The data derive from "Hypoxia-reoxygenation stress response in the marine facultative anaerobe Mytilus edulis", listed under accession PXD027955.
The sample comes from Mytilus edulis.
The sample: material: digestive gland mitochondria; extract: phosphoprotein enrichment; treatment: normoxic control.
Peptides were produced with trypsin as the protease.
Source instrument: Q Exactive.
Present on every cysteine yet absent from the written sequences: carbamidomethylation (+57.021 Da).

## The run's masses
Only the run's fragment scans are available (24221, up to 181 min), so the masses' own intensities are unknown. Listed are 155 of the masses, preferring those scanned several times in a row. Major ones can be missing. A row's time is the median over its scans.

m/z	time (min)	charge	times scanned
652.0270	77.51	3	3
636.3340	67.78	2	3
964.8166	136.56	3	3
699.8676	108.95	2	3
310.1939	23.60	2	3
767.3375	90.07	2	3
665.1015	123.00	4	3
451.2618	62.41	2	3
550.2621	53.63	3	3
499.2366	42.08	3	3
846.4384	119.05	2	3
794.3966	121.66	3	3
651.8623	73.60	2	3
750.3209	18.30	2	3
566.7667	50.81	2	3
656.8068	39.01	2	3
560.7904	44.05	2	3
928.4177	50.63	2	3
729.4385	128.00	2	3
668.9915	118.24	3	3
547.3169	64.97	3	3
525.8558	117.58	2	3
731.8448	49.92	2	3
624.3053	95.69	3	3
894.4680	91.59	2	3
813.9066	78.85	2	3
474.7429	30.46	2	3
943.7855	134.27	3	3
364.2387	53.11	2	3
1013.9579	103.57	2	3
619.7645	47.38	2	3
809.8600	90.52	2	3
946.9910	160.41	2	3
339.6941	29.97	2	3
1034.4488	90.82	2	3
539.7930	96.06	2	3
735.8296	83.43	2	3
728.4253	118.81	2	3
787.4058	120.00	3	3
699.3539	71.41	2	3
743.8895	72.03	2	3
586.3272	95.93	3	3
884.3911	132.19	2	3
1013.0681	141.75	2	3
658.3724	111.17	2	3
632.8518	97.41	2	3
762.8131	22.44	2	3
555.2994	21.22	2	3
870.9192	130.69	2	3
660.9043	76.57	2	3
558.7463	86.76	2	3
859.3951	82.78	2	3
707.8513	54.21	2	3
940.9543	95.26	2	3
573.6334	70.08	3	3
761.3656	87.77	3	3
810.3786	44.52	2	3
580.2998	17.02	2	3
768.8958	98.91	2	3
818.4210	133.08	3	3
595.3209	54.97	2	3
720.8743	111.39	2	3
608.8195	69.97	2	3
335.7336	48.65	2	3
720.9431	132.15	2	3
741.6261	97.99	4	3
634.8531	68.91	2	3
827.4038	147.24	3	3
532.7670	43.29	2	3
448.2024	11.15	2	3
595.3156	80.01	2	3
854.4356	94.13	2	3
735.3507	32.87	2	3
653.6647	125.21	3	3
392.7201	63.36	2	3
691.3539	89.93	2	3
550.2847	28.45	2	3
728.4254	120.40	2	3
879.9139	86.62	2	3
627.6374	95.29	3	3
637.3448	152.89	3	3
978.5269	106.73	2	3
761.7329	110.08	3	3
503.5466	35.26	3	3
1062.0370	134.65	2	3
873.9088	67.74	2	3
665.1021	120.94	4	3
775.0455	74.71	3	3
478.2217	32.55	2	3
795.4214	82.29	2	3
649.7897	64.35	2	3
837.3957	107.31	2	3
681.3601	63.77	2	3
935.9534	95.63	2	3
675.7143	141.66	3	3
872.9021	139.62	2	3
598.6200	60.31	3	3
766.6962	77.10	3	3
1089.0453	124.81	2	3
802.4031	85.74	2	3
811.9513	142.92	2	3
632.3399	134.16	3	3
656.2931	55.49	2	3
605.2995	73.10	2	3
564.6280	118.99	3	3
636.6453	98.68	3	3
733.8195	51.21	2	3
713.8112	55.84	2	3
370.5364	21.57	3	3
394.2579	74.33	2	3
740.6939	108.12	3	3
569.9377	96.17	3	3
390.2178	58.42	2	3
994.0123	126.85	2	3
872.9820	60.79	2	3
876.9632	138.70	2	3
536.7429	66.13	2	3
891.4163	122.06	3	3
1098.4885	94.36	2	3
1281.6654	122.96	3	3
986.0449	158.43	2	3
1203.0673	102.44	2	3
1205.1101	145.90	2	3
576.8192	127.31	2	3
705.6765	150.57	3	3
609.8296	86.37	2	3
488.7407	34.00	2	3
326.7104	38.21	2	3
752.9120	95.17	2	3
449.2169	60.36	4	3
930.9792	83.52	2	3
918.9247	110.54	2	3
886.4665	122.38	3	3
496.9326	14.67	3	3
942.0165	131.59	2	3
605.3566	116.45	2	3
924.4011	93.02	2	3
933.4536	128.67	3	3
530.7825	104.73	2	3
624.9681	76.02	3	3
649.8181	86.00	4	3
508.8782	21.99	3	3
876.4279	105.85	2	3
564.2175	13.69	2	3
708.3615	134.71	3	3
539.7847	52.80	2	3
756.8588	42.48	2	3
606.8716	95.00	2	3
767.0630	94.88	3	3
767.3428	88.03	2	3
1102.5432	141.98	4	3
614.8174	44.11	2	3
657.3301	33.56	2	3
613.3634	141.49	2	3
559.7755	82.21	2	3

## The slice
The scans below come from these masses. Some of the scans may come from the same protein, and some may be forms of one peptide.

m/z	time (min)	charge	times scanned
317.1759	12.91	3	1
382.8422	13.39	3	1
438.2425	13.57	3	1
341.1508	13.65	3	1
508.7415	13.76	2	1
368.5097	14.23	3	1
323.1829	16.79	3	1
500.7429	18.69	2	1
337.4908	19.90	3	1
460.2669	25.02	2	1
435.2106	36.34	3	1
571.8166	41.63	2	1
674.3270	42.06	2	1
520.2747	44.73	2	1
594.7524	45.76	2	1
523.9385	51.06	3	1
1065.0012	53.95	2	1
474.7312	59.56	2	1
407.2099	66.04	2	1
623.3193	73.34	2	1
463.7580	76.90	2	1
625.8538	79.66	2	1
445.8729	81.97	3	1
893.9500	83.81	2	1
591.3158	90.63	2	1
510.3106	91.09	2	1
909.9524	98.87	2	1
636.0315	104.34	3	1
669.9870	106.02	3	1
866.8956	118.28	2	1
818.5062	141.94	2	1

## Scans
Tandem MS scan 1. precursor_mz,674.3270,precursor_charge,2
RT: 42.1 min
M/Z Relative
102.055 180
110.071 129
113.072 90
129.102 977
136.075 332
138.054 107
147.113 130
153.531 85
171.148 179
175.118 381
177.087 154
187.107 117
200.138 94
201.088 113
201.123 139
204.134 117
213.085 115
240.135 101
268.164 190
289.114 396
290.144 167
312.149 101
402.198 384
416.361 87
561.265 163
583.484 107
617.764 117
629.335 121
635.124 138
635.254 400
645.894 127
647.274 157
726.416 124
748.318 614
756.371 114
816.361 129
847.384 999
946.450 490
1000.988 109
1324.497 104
Putative peptide: SSNLVVTGGQDDR, probability 0.99
Source protein: Angio-associated migratory cell protein (MEDL_61565, A0A8S3UW90)
Labelled peaks: 847.38 -> y8, 748.32 -> y7, 946.45 -> y9, 289.11 -> b3, 402.20 -> b4, 175.12 -> y1, 290.14 -> y2, 647.27 -> y6, 201.12 -> internal-VT

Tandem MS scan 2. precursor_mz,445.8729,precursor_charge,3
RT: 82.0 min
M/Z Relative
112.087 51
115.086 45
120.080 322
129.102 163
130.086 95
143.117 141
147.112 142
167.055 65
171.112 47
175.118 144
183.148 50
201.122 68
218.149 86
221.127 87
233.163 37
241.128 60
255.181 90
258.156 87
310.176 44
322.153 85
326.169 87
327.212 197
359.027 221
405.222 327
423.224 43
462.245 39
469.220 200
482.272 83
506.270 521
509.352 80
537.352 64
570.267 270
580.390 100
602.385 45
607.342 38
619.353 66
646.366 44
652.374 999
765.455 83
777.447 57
Putative peptide: unassigned

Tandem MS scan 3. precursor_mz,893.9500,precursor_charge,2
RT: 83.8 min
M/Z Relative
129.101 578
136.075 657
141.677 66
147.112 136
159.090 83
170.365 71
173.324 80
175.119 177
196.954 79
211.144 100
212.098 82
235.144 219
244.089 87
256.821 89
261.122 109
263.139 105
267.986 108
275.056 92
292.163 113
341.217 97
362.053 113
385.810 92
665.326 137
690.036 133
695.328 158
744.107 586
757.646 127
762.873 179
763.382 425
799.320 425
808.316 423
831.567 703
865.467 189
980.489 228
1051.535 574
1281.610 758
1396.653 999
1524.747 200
Putative peptide: VYKDTEADELATYIR, probability 0.99
Source protein: SWAP70 (MEDL_50662, A0A8S3U3N0)
Labelled peaks: 1396.65 -> y12, 1281.61 -> y11, 136.08 -> imm(Y), 1051.54 -> y9, 980.49 -> y8, 235.14 -> a2, 1524.75 -> y13, 865.47 -> y7, 762.87 -> y13^2+, 175.12 -> y1, 292.16 -> internal-YK, 263.14 -> b2

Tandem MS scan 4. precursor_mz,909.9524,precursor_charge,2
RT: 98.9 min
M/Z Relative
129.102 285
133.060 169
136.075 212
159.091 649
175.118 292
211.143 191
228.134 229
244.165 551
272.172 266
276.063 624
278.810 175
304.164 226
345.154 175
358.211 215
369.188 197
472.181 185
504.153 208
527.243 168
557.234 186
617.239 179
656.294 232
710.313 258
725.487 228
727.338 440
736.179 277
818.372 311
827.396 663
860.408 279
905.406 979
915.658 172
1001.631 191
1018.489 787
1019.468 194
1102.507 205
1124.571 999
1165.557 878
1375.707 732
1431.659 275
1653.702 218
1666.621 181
Putative peptide: LDTNPLFISATGNDANR, probability 0.90
Source protein: K16330 (MEDL_6946, A0A8S3QAM9)
Labelled peaks: 905.41 -> y9, 1165.56 -> y11, 1018.49 -> y10, 818.37 -> y8, 175.12 -> y1, 358.21 -> internal-PLF

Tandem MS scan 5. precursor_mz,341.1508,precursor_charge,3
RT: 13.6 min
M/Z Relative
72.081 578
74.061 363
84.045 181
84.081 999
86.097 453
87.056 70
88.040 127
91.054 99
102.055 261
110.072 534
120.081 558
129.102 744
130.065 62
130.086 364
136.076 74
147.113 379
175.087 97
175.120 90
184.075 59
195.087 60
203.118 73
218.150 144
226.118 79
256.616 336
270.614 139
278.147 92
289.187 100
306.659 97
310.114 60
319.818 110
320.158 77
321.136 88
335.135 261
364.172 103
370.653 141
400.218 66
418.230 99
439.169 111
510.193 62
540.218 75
Putative peptide: M[+15.9949]FDGHEAAK, probability 0.99
Source protein: AUH (MEDL_12430, A0A8S3QPT5)
Labelled peaks: 84.08 -> imm(K-17), 129.10 -> y1-18, 120.08 -> imm(F), 110.07 -> imm(H), 147.11 -> y1, 130.09 -> y1-17, 74.06 -> y1^2+, 102.06 -> imm(E), 84.05 -> imm(E-18), 218.15 -> y2, 88.04 -> imm(D), 319.82 -> precursor-64^3+, 364.17 -> y7^2+, 289.19 -> y3, 418.23 -> y4, 306.66 -> y6^2+, 278.15 -> y5^2+, 540.22 -> b5-64, 400.22 -> y4-18, 310.11 -> internal-DGH

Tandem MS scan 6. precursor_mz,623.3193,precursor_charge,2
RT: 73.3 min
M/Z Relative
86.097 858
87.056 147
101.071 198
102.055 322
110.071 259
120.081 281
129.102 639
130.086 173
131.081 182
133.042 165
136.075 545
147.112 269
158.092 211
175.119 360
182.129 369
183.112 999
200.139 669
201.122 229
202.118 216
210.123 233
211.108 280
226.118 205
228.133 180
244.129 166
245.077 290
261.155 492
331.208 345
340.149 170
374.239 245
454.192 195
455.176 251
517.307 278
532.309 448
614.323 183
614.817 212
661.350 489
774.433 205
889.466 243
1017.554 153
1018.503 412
Putative peptide: QVEDIESALNK, probability 0.99
Source protein: SWAP70 (MEDL_50662, A0A8S3U3N0)
Labelled peaks: 86.10 -> imm(L/I), 200.14 -> a2, 129.10 -> y1-18, 261.16 -> y2, 661.35 -> y6, 532.31 -> y5, 1018.50 -> y9, 102.06 -> imm(E), 245.08 -> internal-ED, 211.11 -> b2-17, 147.11 -> y1, 455.18 -> b4-17, 374.24 -> y3, 889.47 -> y8, 210.12 -> b2-18, 774.43 -> y7, 101.07 -> a1, 454.19 -> b4-18, 228.13 -> b2, 130.09 -> y1-17, 340.15 -> b3-17, 244.13 -> y2-17, 87.06 -> imm(N)

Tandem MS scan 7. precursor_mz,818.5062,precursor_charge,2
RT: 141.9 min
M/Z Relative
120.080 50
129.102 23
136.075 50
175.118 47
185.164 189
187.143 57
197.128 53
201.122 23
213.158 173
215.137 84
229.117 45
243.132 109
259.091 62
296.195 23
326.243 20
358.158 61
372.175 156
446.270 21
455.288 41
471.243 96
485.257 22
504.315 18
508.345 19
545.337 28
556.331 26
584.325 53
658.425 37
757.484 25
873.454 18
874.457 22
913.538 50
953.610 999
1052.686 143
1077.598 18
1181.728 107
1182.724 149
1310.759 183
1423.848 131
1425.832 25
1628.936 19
Putative peptide: VIIEEVPVVLVTLGR, probability 0.99
Source protein: K16330 (MEDL_6946, A0A8S3QAM9)
Labelled peaks: 953.61 -> y9, 185.16 -> a2, 1310.76 -> y12, 213.16 -> b2, 372.18 -> internal-IEE, 1182.72 -> y11 13C, 1052.69 -> y10, 1423.85 -> y13, 243.13 -> internal-IE, 1181.73 -> y11, 471.24 -> internal-IEEV, 215.14 -> internal-TL, 259.09 -> internal-EE, 358.16 -> internal-EEV, 187.14 -> internal-TL-28, 197.13 -> internal-VP, 584.33 -> b5, 175.12 -> y1, 229.12 -> internal-EV, 455.29 -> b4, 658.43 -> y6, 545.34 -> y5, 556.33 -> a5, 757.48 -> y7, 296.20 -> internal-VPV, 201.12 -> internal-VT, 485.26 -> internal-IIEE, 446.27 -> y4, 326.24 -> b3, 508.35 -> internal-PVVLV

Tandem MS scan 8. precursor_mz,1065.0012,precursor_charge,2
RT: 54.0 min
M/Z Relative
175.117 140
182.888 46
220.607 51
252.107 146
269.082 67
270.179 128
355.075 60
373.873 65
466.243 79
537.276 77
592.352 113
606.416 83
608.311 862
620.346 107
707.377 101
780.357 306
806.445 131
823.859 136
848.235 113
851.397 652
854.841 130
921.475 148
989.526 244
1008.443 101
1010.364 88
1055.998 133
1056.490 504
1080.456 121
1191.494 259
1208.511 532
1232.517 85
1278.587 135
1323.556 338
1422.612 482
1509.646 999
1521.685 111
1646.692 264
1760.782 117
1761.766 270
Putative peptide: LGVVNHSVDQNDAGDAAYQR, probability 0.99
Source protein: AUH (MEDL_12430, A0A8S3QPT5)
Labelled peaks: 1509.65 -> y14, 608.31 -> y5, 851.40 -> y8, 1208.51 -> y11, 1056.49 -> precursor-17^2+, 1422.61 -> y13, 1323.56 -> y12, 780.36 -> y7, 1646.69 -> y15, 1191.49 -> y11-17, 921.48 -> b9, 252.11 -> internal-NH, 175.12 -> y1, 823.86 -> y15^2+, 1278.59 -> b12, 1056.00 -> precursor-18^2+, 806.45 -> b8, 270.18 -> b3, 1080.46 -> y10, 1760.78 -> y16, 592.35 -> a6, 1521.69 -> b15, 620.35 -> b6, 1008.44 -> y19^2+, 707.38 -> b7, 466.24 -> y3, 537.28 -> y4

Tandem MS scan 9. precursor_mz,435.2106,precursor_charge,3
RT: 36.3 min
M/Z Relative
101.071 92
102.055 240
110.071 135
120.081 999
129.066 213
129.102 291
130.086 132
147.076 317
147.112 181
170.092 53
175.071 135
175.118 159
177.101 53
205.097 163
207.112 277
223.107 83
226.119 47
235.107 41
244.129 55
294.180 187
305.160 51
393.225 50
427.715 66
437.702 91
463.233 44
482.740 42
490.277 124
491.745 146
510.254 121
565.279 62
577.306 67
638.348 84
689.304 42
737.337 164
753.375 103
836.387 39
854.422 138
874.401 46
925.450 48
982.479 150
Putative peptide: SSFGATDKSEFK, probability 0.99
Source protein: Uncharacterized protein (MEDL_52013, A0A8S3U1C7)
Labelled peaks: 120.08 -> imm(F), 147.08 -> a2, 129.10 -> y1-18, 207.11 -> internal-SF-28, 102.06 -> imm(E), 129.07 -> internal-GA, 294.18 -> y2, 147.11 -> y1, 205.10 -> internal-FG, 982.48 -> y9, 491.75 -> y9^2+, 854.42 -> y7, 175.07 -> b2, 130.09 -> y1-17, 510.25 -> y4, 753.38 -> y6, 101.07 -> internal-GA-28, 638.35 -> y5, 427.72 -> y7^2+, 565.28 -> y10^2+, 244.13 -> internal-DK, 177.10 -> internal-FG-28, 463.23 -> y8^2+, 482.74 -> y9-18^2+, 235.11 -> internal-SF

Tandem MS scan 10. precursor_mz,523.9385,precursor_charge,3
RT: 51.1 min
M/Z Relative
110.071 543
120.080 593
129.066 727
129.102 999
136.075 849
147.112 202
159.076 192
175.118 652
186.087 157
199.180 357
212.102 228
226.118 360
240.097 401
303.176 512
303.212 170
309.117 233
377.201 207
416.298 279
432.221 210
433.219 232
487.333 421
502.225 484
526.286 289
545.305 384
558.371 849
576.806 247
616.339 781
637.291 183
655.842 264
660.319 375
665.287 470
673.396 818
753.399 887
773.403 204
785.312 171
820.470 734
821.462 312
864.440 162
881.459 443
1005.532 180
Putative peptide: DKYSAGQFDAAIKR, probability 0.98
Source protein: PpnK (MEDL_37389, A0A8S3SZP5)
Labelled peaks: 136.08 -> imm(Y), 558.37 -> y5, 673.40 -> y6, 820.47 -> y7, 175.12 -> y1, 120.08 -> imm(F), 487.33 -> y4, 226.12 -> b2-18, 416.30 -> y3, 1005.53 -> y9, 303.21 -> y2

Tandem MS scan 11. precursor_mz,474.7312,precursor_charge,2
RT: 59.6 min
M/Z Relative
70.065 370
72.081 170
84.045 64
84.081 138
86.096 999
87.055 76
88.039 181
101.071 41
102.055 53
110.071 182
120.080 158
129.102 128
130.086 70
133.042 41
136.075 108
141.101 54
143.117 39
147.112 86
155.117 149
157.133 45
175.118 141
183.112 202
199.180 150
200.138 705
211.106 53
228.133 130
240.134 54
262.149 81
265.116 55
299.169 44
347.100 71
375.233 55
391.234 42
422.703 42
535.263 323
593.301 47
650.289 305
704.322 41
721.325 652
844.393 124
Putative peptide: NLADCLSR, probability 0.99
Source protein: K16330 (MEDL_6946, A0A8S3QAM9)
Labelled peaks: 86.10 -> imm(L/I), 200.14 -> a2, 721.33 -> y6, 535.26 -> y4, 650.29 -> y5, 88.04 -> imm(D), 175.12 -> y1, 228.13 -> b2, 262.15 -> y2, 87.06 -> a1, 347.10 -> internal-ADC, 375.23 -> y3, 211.11 -> b2-17, 299.17 -> b3, 133.04 -> imm(C(cam))

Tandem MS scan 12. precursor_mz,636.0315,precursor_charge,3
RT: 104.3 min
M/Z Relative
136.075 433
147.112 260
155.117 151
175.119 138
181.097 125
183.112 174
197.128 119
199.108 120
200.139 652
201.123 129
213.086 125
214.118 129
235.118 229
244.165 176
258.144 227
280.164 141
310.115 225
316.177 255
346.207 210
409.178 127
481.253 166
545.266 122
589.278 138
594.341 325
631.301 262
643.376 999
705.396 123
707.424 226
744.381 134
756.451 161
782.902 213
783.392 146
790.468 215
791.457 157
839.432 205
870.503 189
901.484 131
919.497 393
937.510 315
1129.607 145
Putative peptide: HPVFILTEVNLPTVAQK, probability 0.99
Source protein: Phosphatidate cytidylyltransferase (MEDL_68329, A0A8S3VNZ1)
Labelled peaks: 643.38 -> y6, 919.50 -> b8-18, 594.34 -> b5, 937.51 -> b8, 147.11 -> y1, 316.18 -> b3-18, 235.12 -> b2, 258.14 -> y2-17, 707.42 -> b6, 790.47 -> b7-18, 346.21 -> y3, 870.50 -> y8, 183.11 -> internal-TV-18, 481.25 -> b4, 756.45 -> y7, 214.12 -> internal-VN, 201.12 -> internal-TV, 181.10 -> internal-PT-18, 199.11 -> internal-PT, 197.13 -> internal-PV

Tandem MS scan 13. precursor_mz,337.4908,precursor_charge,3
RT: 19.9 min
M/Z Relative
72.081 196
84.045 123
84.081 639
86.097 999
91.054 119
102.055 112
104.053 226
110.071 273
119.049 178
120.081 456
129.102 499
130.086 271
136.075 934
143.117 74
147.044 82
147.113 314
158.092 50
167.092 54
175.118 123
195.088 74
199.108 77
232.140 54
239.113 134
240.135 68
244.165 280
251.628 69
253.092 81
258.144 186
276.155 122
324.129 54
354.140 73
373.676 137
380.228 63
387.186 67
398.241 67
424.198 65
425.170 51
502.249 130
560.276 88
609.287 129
Putative peptide: YTHDAFEK, probability 0.99
Source protein: Phospholipase A2 (MEDL_16786, A0A8S3R3C6)
Labelled peaks: 136.08 -> imm(Y), 84.08 -> imm(K-17), 129.10 -> y1-18, 120.08 -> imm(F), 147.11 -> y1, 110.07 -> imm(H), 130.09 -> y1-17, 258.14 -> y2-18, 373.68 -> y6^2+, 609.29 -> y5, 84.05 -> imm(E-18), 276.16 -> y2, 102.06 -> imm(E), 354.14 -> internal-THD, 424.20 -> y7^2+, 324.13 -> internal-HDA

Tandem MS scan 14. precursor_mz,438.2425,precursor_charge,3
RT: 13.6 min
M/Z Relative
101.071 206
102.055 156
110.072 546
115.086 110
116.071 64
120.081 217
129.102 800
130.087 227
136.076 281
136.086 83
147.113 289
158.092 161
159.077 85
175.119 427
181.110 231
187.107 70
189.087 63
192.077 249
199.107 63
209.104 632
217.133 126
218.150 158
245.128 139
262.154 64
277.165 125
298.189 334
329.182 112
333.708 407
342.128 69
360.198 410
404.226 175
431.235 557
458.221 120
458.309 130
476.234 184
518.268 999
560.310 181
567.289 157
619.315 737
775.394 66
Putative peptide: AHKPFLTSAGQR, probability 0.99
Source protein: K16330 (MEDL_6946, A0A8S3QAM9)
Labelled peaks: 518.27 -> y5, 619.32 -> y6, 209.10 -> b2, 431.24 -> y4, 110.07 -> imm(H), 175.12 -> y1, 360.20 -> y3, 181.11 -> a2, 120.08 -> imm(F), 101.07 -> imm(Q), 158.09 -> y1-17, 245.13 -> internal-PF, 217.13 -> internal-PF-28, 159.08 -> internal-SA, 189.09 -> internal-TS

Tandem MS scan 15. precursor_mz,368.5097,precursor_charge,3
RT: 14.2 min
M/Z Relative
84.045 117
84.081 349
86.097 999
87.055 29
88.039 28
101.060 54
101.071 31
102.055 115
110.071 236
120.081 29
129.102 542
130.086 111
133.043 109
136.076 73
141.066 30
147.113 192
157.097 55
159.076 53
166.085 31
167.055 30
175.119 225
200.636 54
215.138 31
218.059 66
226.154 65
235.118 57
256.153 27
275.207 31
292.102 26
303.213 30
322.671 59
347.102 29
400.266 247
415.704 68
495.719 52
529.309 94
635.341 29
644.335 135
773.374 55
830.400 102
Putative peptide: ICGEDEPKR, probability 0.99
Source protein: CUB domain-containing protein (MEDL_28265, A0A8S3S1G3)
Labelled peaks: 86.10 -> imm(L/I), 84.08 -> imm(K-17), 400.27 -> y3, 175.12 -> y1, 644.34 -> y5, 84.05 -> imm(E-18), 102.06 -> imm(E), 133.04 -> imm(C(cam)), 830.40 -> y7, 529.31 -> y4, 415.70 -> y7^2+, 218.06 -> internal-CG, 226.15 -> internal-PK, 322.67 -> y5^2+, 773.37 -> y6, 200.64 -> y3^2+, 495.72 -> y8^2+, 303.21 -> y2, 347.10 -> internal-CGE, 88.04 -> imm(D), 256.15 -> y4-18^2+

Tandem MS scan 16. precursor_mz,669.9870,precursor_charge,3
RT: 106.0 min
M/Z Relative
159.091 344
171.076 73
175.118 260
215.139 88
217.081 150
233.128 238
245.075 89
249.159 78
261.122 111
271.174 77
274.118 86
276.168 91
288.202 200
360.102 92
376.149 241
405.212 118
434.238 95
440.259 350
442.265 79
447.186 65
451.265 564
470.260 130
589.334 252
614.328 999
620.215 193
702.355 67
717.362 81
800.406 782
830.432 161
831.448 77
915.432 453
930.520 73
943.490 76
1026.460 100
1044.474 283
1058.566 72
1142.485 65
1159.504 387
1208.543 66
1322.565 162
Putative peptide: FKELAPYDEDWYYIR, probability 0.99
Source protein: Small ribosomal subunit protein eS19 (MEDL_41839, A0A8S3T4R2)
Labelled peaks: 614.33 -> y4, 800.41 -> y5, 451.27 -> y3, 915.43 -> y6, 1159.50 -> y8, 159.09 -> imm(W), 1044.47 -> y7, 175.12 -> y1, 589.33 -> b5, 376.15 -> internal-PYD, 233.13 -> internal-PY-28, 288.20 -> y2, 620.22 -> internal-PYDED, 1322.57 -> y9, 217.08 -> internal-DE-28, 405.21 -> b3, 261.12 -> internal-PY, 1026.46 -> y7-18, 434.24 -> y3-17, 360.10 -> internal-DED, 276.17 -> b2, 245.08 -> internal-DE, 442.27 -> internal-KELA, 271.17 -> y2-17, 1208.54 -> b10, 447.19 -> internal-APYD, 1142.49 -> y8-17

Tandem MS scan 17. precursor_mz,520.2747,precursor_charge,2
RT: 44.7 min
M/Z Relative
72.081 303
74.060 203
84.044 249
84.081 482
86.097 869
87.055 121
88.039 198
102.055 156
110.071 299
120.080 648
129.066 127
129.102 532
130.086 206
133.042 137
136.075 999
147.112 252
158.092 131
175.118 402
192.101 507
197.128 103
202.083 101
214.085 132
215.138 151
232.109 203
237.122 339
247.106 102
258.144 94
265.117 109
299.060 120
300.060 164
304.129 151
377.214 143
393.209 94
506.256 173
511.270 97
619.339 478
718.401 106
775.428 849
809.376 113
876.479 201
Putative peptide: YTGVLETTR, probability 0.99
Source protein: MYO3 (MEDL_10437, A0A8S3QLR7)
Labelled peaks: 136.08 -> imm(Y), 86.10 -> imm(L/I), 775.43 -> y7, 619.34 -> y5, 175.12 -> y1, 237.12 -> a2, 72.08 -> imm(V), 84.04 -> imm(E-18), 74.06 -> imm(T), 876.48 -> y8, 506.26 -> y4, 102.06 -> imm(E), 304.13 -> b3-18, 377.21 -> y3, 158.09 -> y1-17, 265.12 -> b2, 718.40 -> y6, 247.11 -> b2-18, 511.27 -> precursor-18^2+, 258.14 -> internal-TGV

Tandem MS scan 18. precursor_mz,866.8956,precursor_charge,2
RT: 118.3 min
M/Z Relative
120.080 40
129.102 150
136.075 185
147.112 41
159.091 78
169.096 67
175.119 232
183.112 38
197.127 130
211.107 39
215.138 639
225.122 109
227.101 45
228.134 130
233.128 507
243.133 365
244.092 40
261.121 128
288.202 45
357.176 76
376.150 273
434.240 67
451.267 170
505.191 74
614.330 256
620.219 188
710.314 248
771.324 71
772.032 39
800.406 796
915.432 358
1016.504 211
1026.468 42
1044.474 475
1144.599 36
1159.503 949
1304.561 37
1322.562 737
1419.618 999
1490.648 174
Relative to scan 16, the neutral mass is about 275.16 Da lighter. Shared peaks include scan 16's y2, y3, y4, y5, y6, y7, y8 and y9.
Putative peptide: ELAPYDEDWYYIR, probability 0.99
Source protein: Small ribosomal subunit protein eS19 (MEDL_41839, A0A8S3T4R2)
Labelled peaks: 1419.62 -> y10, 1159.50 -> y8, 800.41 -> y5, 1322.56 -> y9, 215.14 -> a2, 233.13 -> internal-PY-28, 1044.47 -> y7, 243.13 -> b2, 915.43 -> y6, 376.15 -> internal-PYD, 614.33 -> y4, 710.31 -> y10^2+, 175.12 -> y1, 620.22 -> internal-PYDED, 136.08 -> imm(Y), 1490.65 -> y11, 451.27 -> y3, 261.12 -> internal-PY, 225.12 -> b2-18, 159.09 -> imm(W), 505.19 -> internal-PYDE, 169.10 -> internal-AP, 434.24 -> y3-17, 288.20 -> y2, 1026.47 -> y7-18, 1304.56 -> y9-18

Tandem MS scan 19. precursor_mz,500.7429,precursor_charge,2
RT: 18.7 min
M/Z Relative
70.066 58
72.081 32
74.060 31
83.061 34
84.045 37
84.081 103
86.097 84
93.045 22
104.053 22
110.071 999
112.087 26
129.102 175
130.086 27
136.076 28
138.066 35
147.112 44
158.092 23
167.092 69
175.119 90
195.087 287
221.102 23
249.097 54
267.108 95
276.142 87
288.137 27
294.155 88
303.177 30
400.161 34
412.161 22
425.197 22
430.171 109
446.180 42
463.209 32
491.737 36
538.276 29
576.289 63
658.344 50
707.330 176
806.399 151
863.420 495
Putative peptide: HGVMLCQR, probability 0.99
Source protein: K16330 (MEDL_6946, A0A8S3QAM9)
Labelled peaks: 110.07 -> imm(H), 863.42 -> y7, 195.09 -> b2, 707.33 -> y5, 806.40 -> y6, 175.12 -> y1, 294.16 -> b3, 276.14 -> b3-18, 86.10 -> imm(L/I), 167.09 -> a2, 576.29 -> y4, 446.18 -> y3-17, 84.05 -> imm(Q-17), 491.74 -> precursor-18^2+, 72.08 -> imm(V), 463.21 -> y3, 303.18 -> y2, 538.28 -> b5, 288.14 -> internal-GVM, 112.09 -> imm(R-17), 158.09 -> y1-17, 425.20 -> b4, 104.05 -> imm(M)

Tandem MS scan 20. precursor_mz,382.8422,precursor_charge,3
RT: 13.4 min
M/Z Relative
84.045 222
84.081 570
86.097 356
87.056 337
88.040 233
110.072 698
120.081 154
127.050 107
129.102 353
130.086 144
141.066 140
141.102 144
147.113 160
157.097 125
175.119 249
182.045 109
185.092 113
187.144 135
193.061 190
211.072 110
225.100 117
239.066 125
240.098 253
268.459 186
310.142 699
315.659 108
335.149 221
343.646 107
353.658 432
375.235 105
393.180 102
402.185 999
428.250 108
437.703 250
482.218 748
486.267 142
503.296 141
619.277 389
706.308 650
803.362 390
Putative peptide: NGTAPSHFCR, probability 0.99
Source protein: Small ribosomal subunit protein eS19 (MEDL_41839, A0A8S3T4R2)
Labelled peaks: 402.19 -> y6^2+, 482.22 -> y3, 310.14 -> y4^2+, 110.07 -> imm(H), 706.31 -> y5, 353.66 -> y5^2+, 803.36 -> y6, 619.28 -> y4, 87.06 -> a1, 437.70 -> y7^2+, 175.12 -> y1, 335.15 -> y2, 120.08 -> imm(F), 157.10 -> internal-PS-28, 225.10 -> internal-SH, 185.09 -> internal-PS, 393.18 -> y6-18^2+

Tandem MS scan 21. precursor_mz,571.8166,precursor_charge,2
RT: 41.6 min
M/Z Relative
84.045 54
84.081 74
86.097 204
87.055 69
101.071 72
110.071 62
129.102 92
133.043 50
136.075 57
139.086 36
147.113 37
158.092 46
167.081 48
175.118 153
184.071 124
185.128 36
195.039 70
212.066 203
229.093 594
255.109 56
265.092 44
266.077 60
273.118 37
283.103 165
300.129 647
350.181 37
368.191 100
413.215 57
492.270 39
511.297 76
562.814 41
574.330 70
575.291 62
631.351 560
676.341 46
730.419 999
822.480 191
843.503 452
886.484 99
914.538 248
Putative peptide: NNAIVGSQIAR, probability 0.99
Source protein: K16330 (MEDL_6946, A0A8S3QAM9)
Labelled peaks: 730.42 -> y7, 300.13 -> b3, 229.09 -> b2, 631.35 -> y6, 843.50 -> y8, 914.54 -> y9, 86.10 -> imm(L/I), 212.07 -> b2-17, 283.10 -> b3-17, 175.12 -> y1, 101.07 -> imm(Q), 574.33 -> y5, 87.06 -> a1, 413.22 -> b4, 255.11 -> internal-GSQ-18, 84.05 -> imm(Q-17), 158.09 -> y1-17, 562.81 -> precursor-18^2+, 273.12 -> internal-GSQ, 185.13 -> internal-AI

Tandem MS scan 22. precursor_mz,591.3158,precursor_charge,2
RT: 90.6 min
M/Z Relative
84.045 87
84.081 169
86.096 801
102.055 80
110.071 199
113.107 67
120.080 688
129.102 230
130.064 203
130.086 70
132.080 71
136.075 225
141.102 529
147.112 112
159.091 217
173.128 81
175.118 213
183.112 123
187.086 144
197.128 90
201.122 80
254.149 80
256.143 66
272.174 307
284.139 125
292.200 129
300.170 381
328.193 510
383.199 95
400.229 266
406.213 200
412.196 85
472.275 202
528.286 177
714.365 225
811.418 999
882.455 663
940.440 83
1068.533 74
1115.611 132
Putative peptide: IWAPWQPQR, probability 0.99
Source protein: K16330 (MEDL_6946, A0A8S3QAM9)
Labelled peaks: 811.42 -> y6, 86.10 -> imm(L/I), 882.46 -> y7, 300.17 -> b2, 272.17 -> a2, 400.23 -> y3, 714.37 -> y5, 159.09 -> imm(W), 175.12 -> y1, 406.21 -> y6^2+, 528.29 -> y4, 284.14 -> internal-PW, 383.20 -> y3-17, 84.05 -> imm(Q-17), 412.20 -> internal-PWQ, 1068.53 -> y8, 256.14 -> internal-PW-28

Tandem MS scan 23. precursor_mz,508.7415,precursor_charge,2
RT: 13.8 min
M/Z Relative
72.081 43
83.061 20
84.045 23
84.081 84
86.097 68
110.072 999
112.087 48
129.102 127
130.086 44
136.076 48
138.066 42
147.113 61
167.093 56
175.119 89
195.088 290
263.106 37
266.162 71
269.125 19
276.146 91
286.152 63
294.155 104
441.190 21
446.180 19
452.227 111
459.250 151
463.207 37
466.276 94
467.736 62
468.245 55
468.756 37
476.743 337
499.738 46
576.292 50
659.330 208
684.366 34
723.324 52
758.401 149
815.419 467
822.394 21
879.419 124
Against scan 19, the neutral mass is about 16.00 Da heavier. Shared peaks include that scan's b2, b3, y1, y3 and y4. Shifted by that mass: that scan's b4 to 441.19, y5 to 723.32, y6 to 822.39, y7 to 879.42.
Putative peptide: HGVM[+15.9949]LCQR, probability 0.99
Source protein: K16330 (MEDL_6946, A0A8S3QAM9)
Labelled peaks: 110.07 -> imm(H), 815.42 -> y7-64, 476.74 -> precursor-64^2+, 195.09 -> b2, 659.33 -> y5-64, 758.40 -> y6-64, 879.42 -> y7, 294.16 -> b3, 276.15 -> b3-18, 175.12 -> y1, 266.16 -> a3, 86.10 -> imm(L/I), 286.15 -> y2-17, 167.09 -> a2, 723.32 -> y5, 576.29 -> y4, 112.09 -> imm(R-17), 499.74 -> precursor-18^2+, 72.08 -> imm(V), 463.21 -> y3, 84.05 -> imm(Q-17), 441.19 -> b4, 822.39 -> y6, 446.18 -> y3-17

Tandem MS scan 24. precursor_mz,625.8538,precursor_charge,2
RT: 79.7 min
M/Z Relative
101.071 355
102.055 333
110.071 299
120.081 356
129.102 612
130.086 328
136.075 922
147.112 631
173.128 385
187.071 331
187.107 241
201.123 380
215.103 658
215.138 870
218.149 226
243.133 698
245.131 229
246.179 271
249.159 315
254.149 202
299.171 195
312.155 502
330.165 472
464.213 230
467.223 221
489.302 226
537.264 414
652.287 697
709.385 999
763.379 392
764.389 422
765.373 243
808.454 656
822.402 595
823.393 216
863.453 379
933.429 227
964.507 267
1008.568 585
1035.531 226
Putative peptide: LESLVGYSGVVK, probability 0.99
Source protein: SWAP70 (MEDL_50662, A0A8S3U3N0)
Labelled peaks: 709.39 -> y7, 136.08 -> imm(Y), 215.14 -> a2, 243.13 -> b2, 808.45 -> y8, 147.11 -> y1, 129.10 -> y1-18, 1008.57 -> y10, 312.16 -> b3-18, 330.17 -> b3, 173.13 -> internal-SL-28, 201.12 -> internal-SL, 102.06 -> imm(E), 130.09 -> y1-17, 246.18 -> y2, 489.30 -> y5

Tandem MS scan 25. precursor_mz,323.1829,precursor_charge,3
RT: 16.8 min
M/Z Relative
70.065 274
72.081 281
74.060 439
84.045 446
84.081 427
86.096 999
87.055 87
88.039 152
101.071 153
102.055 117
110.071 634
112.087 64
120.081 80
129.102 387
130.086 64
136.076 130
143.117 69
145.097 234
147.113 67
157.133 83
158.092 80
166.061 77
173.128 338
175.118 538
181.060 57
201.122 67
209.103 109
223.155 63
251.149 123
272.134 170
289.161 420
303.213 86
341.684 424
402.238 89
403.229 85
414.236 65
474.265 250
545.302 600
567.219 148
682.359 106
Putative peptide: TALHAAVER, probability 0.99
Source protein: Uncharacterized protein (MEDL_9121, A0A8S3QH66)
Labelled peaks: 86.10 -> imm(L/I), 110.07 -> imm(H), 545.30 -> y5, 175.12 -> y1, 84.05 -> imm(E-18), 74.06 -> a1, 341.68 -> y6^2+, 72.08 -> imm(V), 474.27 -> y4, 145.10 -> a2, 251.15 -> internal-LH, 102.06 -> imm(E), 209.10 -> internal-HA, 682.36 -> y6, 403.23 -> y3, 158.09 -> y1-17, 112.09 -> imm(R-17), 223.16 -> internal-LH-28

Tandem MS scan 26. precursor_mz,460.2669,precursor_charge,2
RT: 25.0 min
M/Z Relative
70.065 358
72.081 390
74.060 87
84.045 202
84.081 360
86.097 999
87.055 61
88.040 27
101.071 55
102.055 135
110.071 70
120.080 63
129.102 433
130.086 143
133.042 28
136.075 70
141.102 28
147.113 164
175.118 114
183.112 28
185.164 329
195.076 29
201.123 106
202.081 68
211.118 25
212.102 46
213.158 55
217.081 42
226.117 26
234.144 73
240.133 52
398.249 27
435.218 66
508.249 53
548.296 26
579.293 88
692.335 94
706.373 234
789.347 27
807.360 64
Putative peptide: VIGTLSNSK isolated at M+1, probability 0.98
Source protein: endothelin-converting enzyme 1 (MEDL_24137, A0A8S3RYZ5)
Labelled peaks: 86.10 -> imm(L/I), 129.10 -> y1-18, 72.08 -> imm(V), 84.08 -> imm(K-17), 185.16 -> a2, 706.37 -> y7, 147.11 -> y1, 130.09 -> y1-17, 201.12 -> internal-LS, 74.06 -> imm(T), 234.14 -> y2, 202.08 -> internal-SN, 435.22 -> y4, 87.06 -> imm(N), 213.16 -> b2, 183.11 -> internal-LS-18, 548.30 -> y5

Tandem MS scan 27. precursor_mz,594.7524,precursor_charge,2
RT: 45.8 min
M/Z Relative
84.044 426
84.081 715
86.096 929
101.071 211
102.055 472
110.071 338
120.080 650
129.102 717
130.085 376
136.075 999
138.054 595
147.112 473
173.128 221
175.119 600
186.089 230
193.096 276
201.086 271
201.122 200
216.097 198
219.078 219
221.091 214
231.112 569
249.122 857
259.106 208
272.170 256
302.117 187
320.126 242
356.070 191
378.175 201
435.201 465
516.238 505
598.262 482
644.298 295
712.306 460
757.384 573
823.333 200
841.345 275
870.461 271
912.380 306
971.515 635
Putative peptide: EFAENYGCAK, probability 0.99
Source protein: endothelin-converting enzyme 1 (MEDL_24137, A0A8S3RYZ5)
Labelled peaks: 136.08 -> imm(Y), 249.12 -> a2, 129.10 -> y1-18, 84.08 -> imm(K-17), 120.08 -> imm(F), 598.26 -> y5, 147.11 -> y1, 102.06 -> a1, 435.20 -> y4, 712.31 -> y6, 84.04 -> imm(E-18), 130.09 -> y1-17, 912.38 -> y8, 193.10 -> internal-YG-28, 841.35 -> y7, 201.09 -> internal-AE, 221.09 -> internal-YG, 259.11 -> b2-18, 378.18 -> y3, 823.33 -> y7-18, 201.12 -> y2-17

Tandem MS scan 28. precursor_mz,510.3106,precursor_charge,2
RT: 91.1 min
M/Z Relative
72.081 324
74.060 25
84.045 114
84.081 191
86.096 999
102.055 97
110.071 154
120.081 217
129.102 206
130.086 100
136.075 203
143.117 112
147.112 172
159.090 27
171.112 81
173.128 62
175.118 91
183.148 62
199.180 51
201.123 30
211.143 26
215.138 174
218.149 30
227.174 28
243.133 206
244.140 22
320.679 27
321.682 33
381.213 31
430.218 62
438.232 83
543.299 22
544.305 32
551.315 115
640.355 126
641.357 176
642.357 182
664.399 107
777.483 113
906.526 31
Putative peptide: IEILLGYAK, probability 0.99
Source protein: E2.1.1.104 (MEDL_60629, A0A8S3UTP6)
Labelled peaks: 86.10 -> imm(L/I), 243.13 -> b2, 129.10 -> y1-18, 136.08 -> imm(Y), 84.08 -> imm(K-17), 215.14 -> a2, 147.11 -> y1, 551.32 -> y5, 84.05 -> imm(E-18), 777.48 -> y7, 143.12 -> internal-LG-28, 664.40 -> y6, 130.09 -> y1-17, 102.06 -> imm(E), 438.23 -> y4, 171.11 -> internal-LG, 199.18 -> internal-IL-28, 906.53 -> y8, 381.21 -> y3, 218.15 -> y2, 201.12 -> y2-17, 227.17 -> internal-IL

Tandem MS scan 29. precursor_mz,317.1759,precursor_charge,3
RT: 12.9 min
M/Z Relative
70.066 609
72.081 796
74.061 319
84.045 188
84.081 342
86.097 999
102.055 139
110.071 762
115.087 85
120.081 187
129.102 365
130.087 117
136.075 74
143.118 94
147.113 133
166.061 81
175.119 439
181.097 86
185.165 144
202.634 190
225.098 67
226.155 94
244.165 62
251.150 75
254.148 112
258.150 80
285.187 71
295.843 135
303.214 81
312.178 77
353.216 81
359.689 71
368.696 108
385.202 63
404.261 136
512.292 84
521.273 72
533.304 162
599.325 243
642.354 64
Putative peptide: M[+15.9949]GLVETKR, probability 0.95
Source protein: AUH (MEDL_12430, A0A8S3QPT5)
Labelled peaks: 86.10 -> imm(L/I), 72.08 -> imm(V), 175.12 -> y1, 84.08 -> imm(K-17), 74.06 -> imm(T), 202.63 -> y3^2+, 84.05 -> imm(E-18), 533.30 -> y4, 102.06 -> imm(E), 404.26 -> y3, 295.84 -> precursor-64^3+, 254.15 -> b3-64, 353.22 -> b4-64, 303.21 -> y2, 258.15 -> y4-18^2+

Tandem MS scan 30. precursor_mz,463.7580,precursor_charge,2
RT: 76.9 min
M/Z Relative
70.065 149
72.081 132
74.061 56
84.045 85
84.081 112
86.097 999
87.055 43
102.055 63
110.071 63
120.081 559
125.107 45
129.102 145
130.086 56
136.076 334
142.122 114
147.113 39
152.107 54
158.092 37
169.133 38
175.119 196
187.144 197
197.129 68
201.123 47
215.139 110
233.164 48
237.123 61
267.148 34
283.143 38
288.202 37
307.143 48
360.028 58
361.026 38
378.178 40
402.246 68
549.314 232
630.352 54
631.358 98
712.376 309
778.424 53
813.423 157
Putative peptide: LTYFNLR, probability 0.99
Source protein: HPGDS (MEDL_51915, A0A8S3UA15)
Labelled peaks: 86.10 -> imm(L/I), 120.08 -> imm(F), 136.08 -> imm(Y), 712.38 -> y5, 549.31 -> y4, 187.14 -> a2, 175.12 -> y1, 813.42 -> y6, 215.14 -> b2, 197.13 -> b2-18, 402.25 -> y3, 74.06 -> imm(T), 87.06 -> imm(N), 158.09 -> y1-17, 288.20 -> y2

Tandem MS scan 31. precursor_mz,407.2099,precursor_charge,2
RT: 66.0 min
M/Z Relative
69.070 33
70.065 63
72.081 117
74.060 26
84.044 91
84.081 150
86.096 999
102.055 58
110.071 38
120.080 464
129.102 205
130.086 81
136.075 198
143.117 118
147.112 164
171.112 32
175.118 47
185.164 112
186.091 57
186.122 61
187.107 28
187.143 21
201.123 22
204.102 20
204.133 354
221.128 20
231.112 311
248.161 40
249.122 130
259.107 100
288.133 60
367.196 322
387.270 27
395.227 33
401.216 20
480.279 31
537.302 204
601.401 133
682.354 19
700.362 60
Putative peptide: EFGLYGK, probability 0.99
Source protein: HPGDS (MEDL_51915, A0A8S3UA15)
Labelled peaks: 86.10 -> imm(L/I), 120.08 -> imm(F), 204.13 -> y2, 367.20 -> y3, 129.10 -> y1-18, 537.30 -> y5, 136.08 -> imm(Y), 147.11 -> y1, 84.08 -> imm(K-17), 249.12 -> a2, 143.12 -> internal-GL-28, 259.11 -> b2-18, 84.04 -> imm(E-18), 130.09 -> y1-17, 186.12 -> y2-18, 102.06 -> a1, 171.11 -> internal-GL, 480.28 -> y4, 187.11 -> y2-17

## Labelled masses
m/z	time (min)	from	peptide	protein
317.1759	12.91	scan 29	M[+15.9949]GLVETKR	AUH (A0A8S3QPT5)
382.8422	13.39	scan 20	NGTAPSHFCR	Small ribosomal subunit protein eS19 (A0A8S3T4R2)
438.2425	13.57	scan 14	AHKPFLTSAGQR	K16330 (A0A8S3QAM9)
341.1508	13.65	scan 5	M[+15.9949]FDGHEAAK	AUH (A0A8S3QPT5)
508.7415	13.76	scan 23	HGVM[+15.9949]LCQR	K16330 (A0A8S3QAM9)
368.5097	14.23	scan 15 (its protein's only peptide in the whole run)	ICGEDEPKR	CUB domain-containing protein (A0A8S3S1G3) (rests on one peptide)
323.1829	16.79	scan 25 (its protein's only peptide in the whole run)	TALHAAVER	Uncharacterized protein (A0A8S3QH66) (rests on one peptide)
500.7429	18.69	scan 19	HGVMLCQR	K16330 (A0A8S3QAM9)
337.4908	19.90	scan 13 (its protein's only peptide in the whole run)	YTHDAFEK	Phospholipase A2 (A0A8S3R3C6) (rests on one peptide)
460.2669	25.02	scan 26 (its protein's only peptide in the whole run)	VIGTLSNSK isolated at M+1	endothelin-converting enzyme 1 (A0A8S3RYZ5) (rests on one peptide)
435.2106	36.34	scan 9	SSFGATDKSEFK	Uncharacterized protein (A0A8S3U1C7)
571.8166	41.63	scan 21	NNAIVGSQIAR	K16330 (A0A8S3QAM9)
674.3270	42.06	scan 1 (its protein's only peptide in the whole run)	SSNLVVTGGQDDR	Angio-associated migratory cell protein (A0A8S3UW90) (rests on one peptide)
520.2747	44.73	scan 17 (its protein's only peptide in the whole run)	YTGVLETTR	MYO3 (A0A8S3QLR7) (rests on one peptide)
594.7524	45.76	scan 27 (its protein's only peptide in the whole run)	EFAENYGCAK	endothelin-converting enzyme 1 (A0A8S3RYZ5) (rests on one peptide)
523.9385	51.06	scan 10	DKYSAGQFDAAIKR	PpnK (A0A8S3SZP5)
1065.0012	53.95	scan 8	LGVVNHSVDQNDAGDAAYQR	AUH (A0A8S3QPT5)
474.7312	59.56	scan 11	NLADCLSR	K16330 (A0A8S3QAM9)
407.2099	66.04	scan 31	EFGLYGK	HPGDS (A0A8S3UA15)
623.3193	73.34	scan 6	QVEDIESALNK	SWAP70 (A0A8S3U3N0)
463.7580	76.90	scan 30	LTYFNLR	HPGDS (A0A8S3UA15)
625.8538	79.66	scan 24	LESLVGYSGVVK	SWAP70 (A0A8S3U3N0)
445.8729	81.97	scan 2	unlabelled	-
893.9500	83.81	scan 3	VYKDTEADELATYIR	SWAP70 (A0A8S3U3N0)
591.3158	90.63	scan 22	IWAPWQPQR	K16330 (A0A8S3QAM9)
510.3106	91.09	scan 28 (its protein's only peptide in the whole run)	IEILLGYAK	E2.1.1.104 (A0A8S3UTP6) (rests on one peptide)
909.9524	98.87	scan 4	LDTNPLFISATGNDANR	K16330 (A0A8S3QAM9)
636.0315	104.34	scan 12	HPVFILTEVNLPTVAQK	Phosphatidate cytidylyltransferase (A0A8S3VNZ1)
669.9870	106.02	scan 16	FKELAPYDEDWYYIR	Small ribosomal subunit protein eS19 (A0A8S3T4R2)
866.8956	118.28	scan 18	ELAPYDEDWYYIR	Small ribosomal subunit protein eS19 (A0A8S3T4R2)
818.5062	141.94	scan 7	VIIEEVPVVLVTLGR	K16330 (A0A8S3QAM9)

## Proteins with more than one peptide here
- Scans 3, 6 and 24: 3 peptides of SWAP70 (MEDL_50662, A0A8S3U3N0). These scans cover residues 283-294, 365-375 and 562-576 of its 1497 residues.
- Scans 4, 7, 11, 14, 19, 21, 22 and 23: 7 peptides of K16330 (MEDL_6946, A0A8S3QAM9). These scans cover residues 159-169, 239-263, 448-459, 508-530 and 627-635 of its 639 residues.
- Scans 5, 8 and 29: 3 peptides of AUH (MEDL_12430, A0A8S3QPT5). These scans cover residues 245-252 and 282-310 of its 362 residues.
- Scans 16, 18 and 20: 3 peptides of Small ribosomal subunit protein eS19 (MEDL_41839, A0A8S3T4R2). These scans cover residues 83-97 and 126-135 of its 191 residues.
- Scans 26 and 27: 2 peptides of endothelin-converting enzyme 1 (MEDL_24137, A0A8S3RYZ5). These scans cover residues 567-585 of its 598 residues.
- Scans 30 and 31: 2 peptides of HPGDS (MEDL_51915, A0A8S3UA15). These scans cover residues 6-12 and 74-80 of its 205 residues.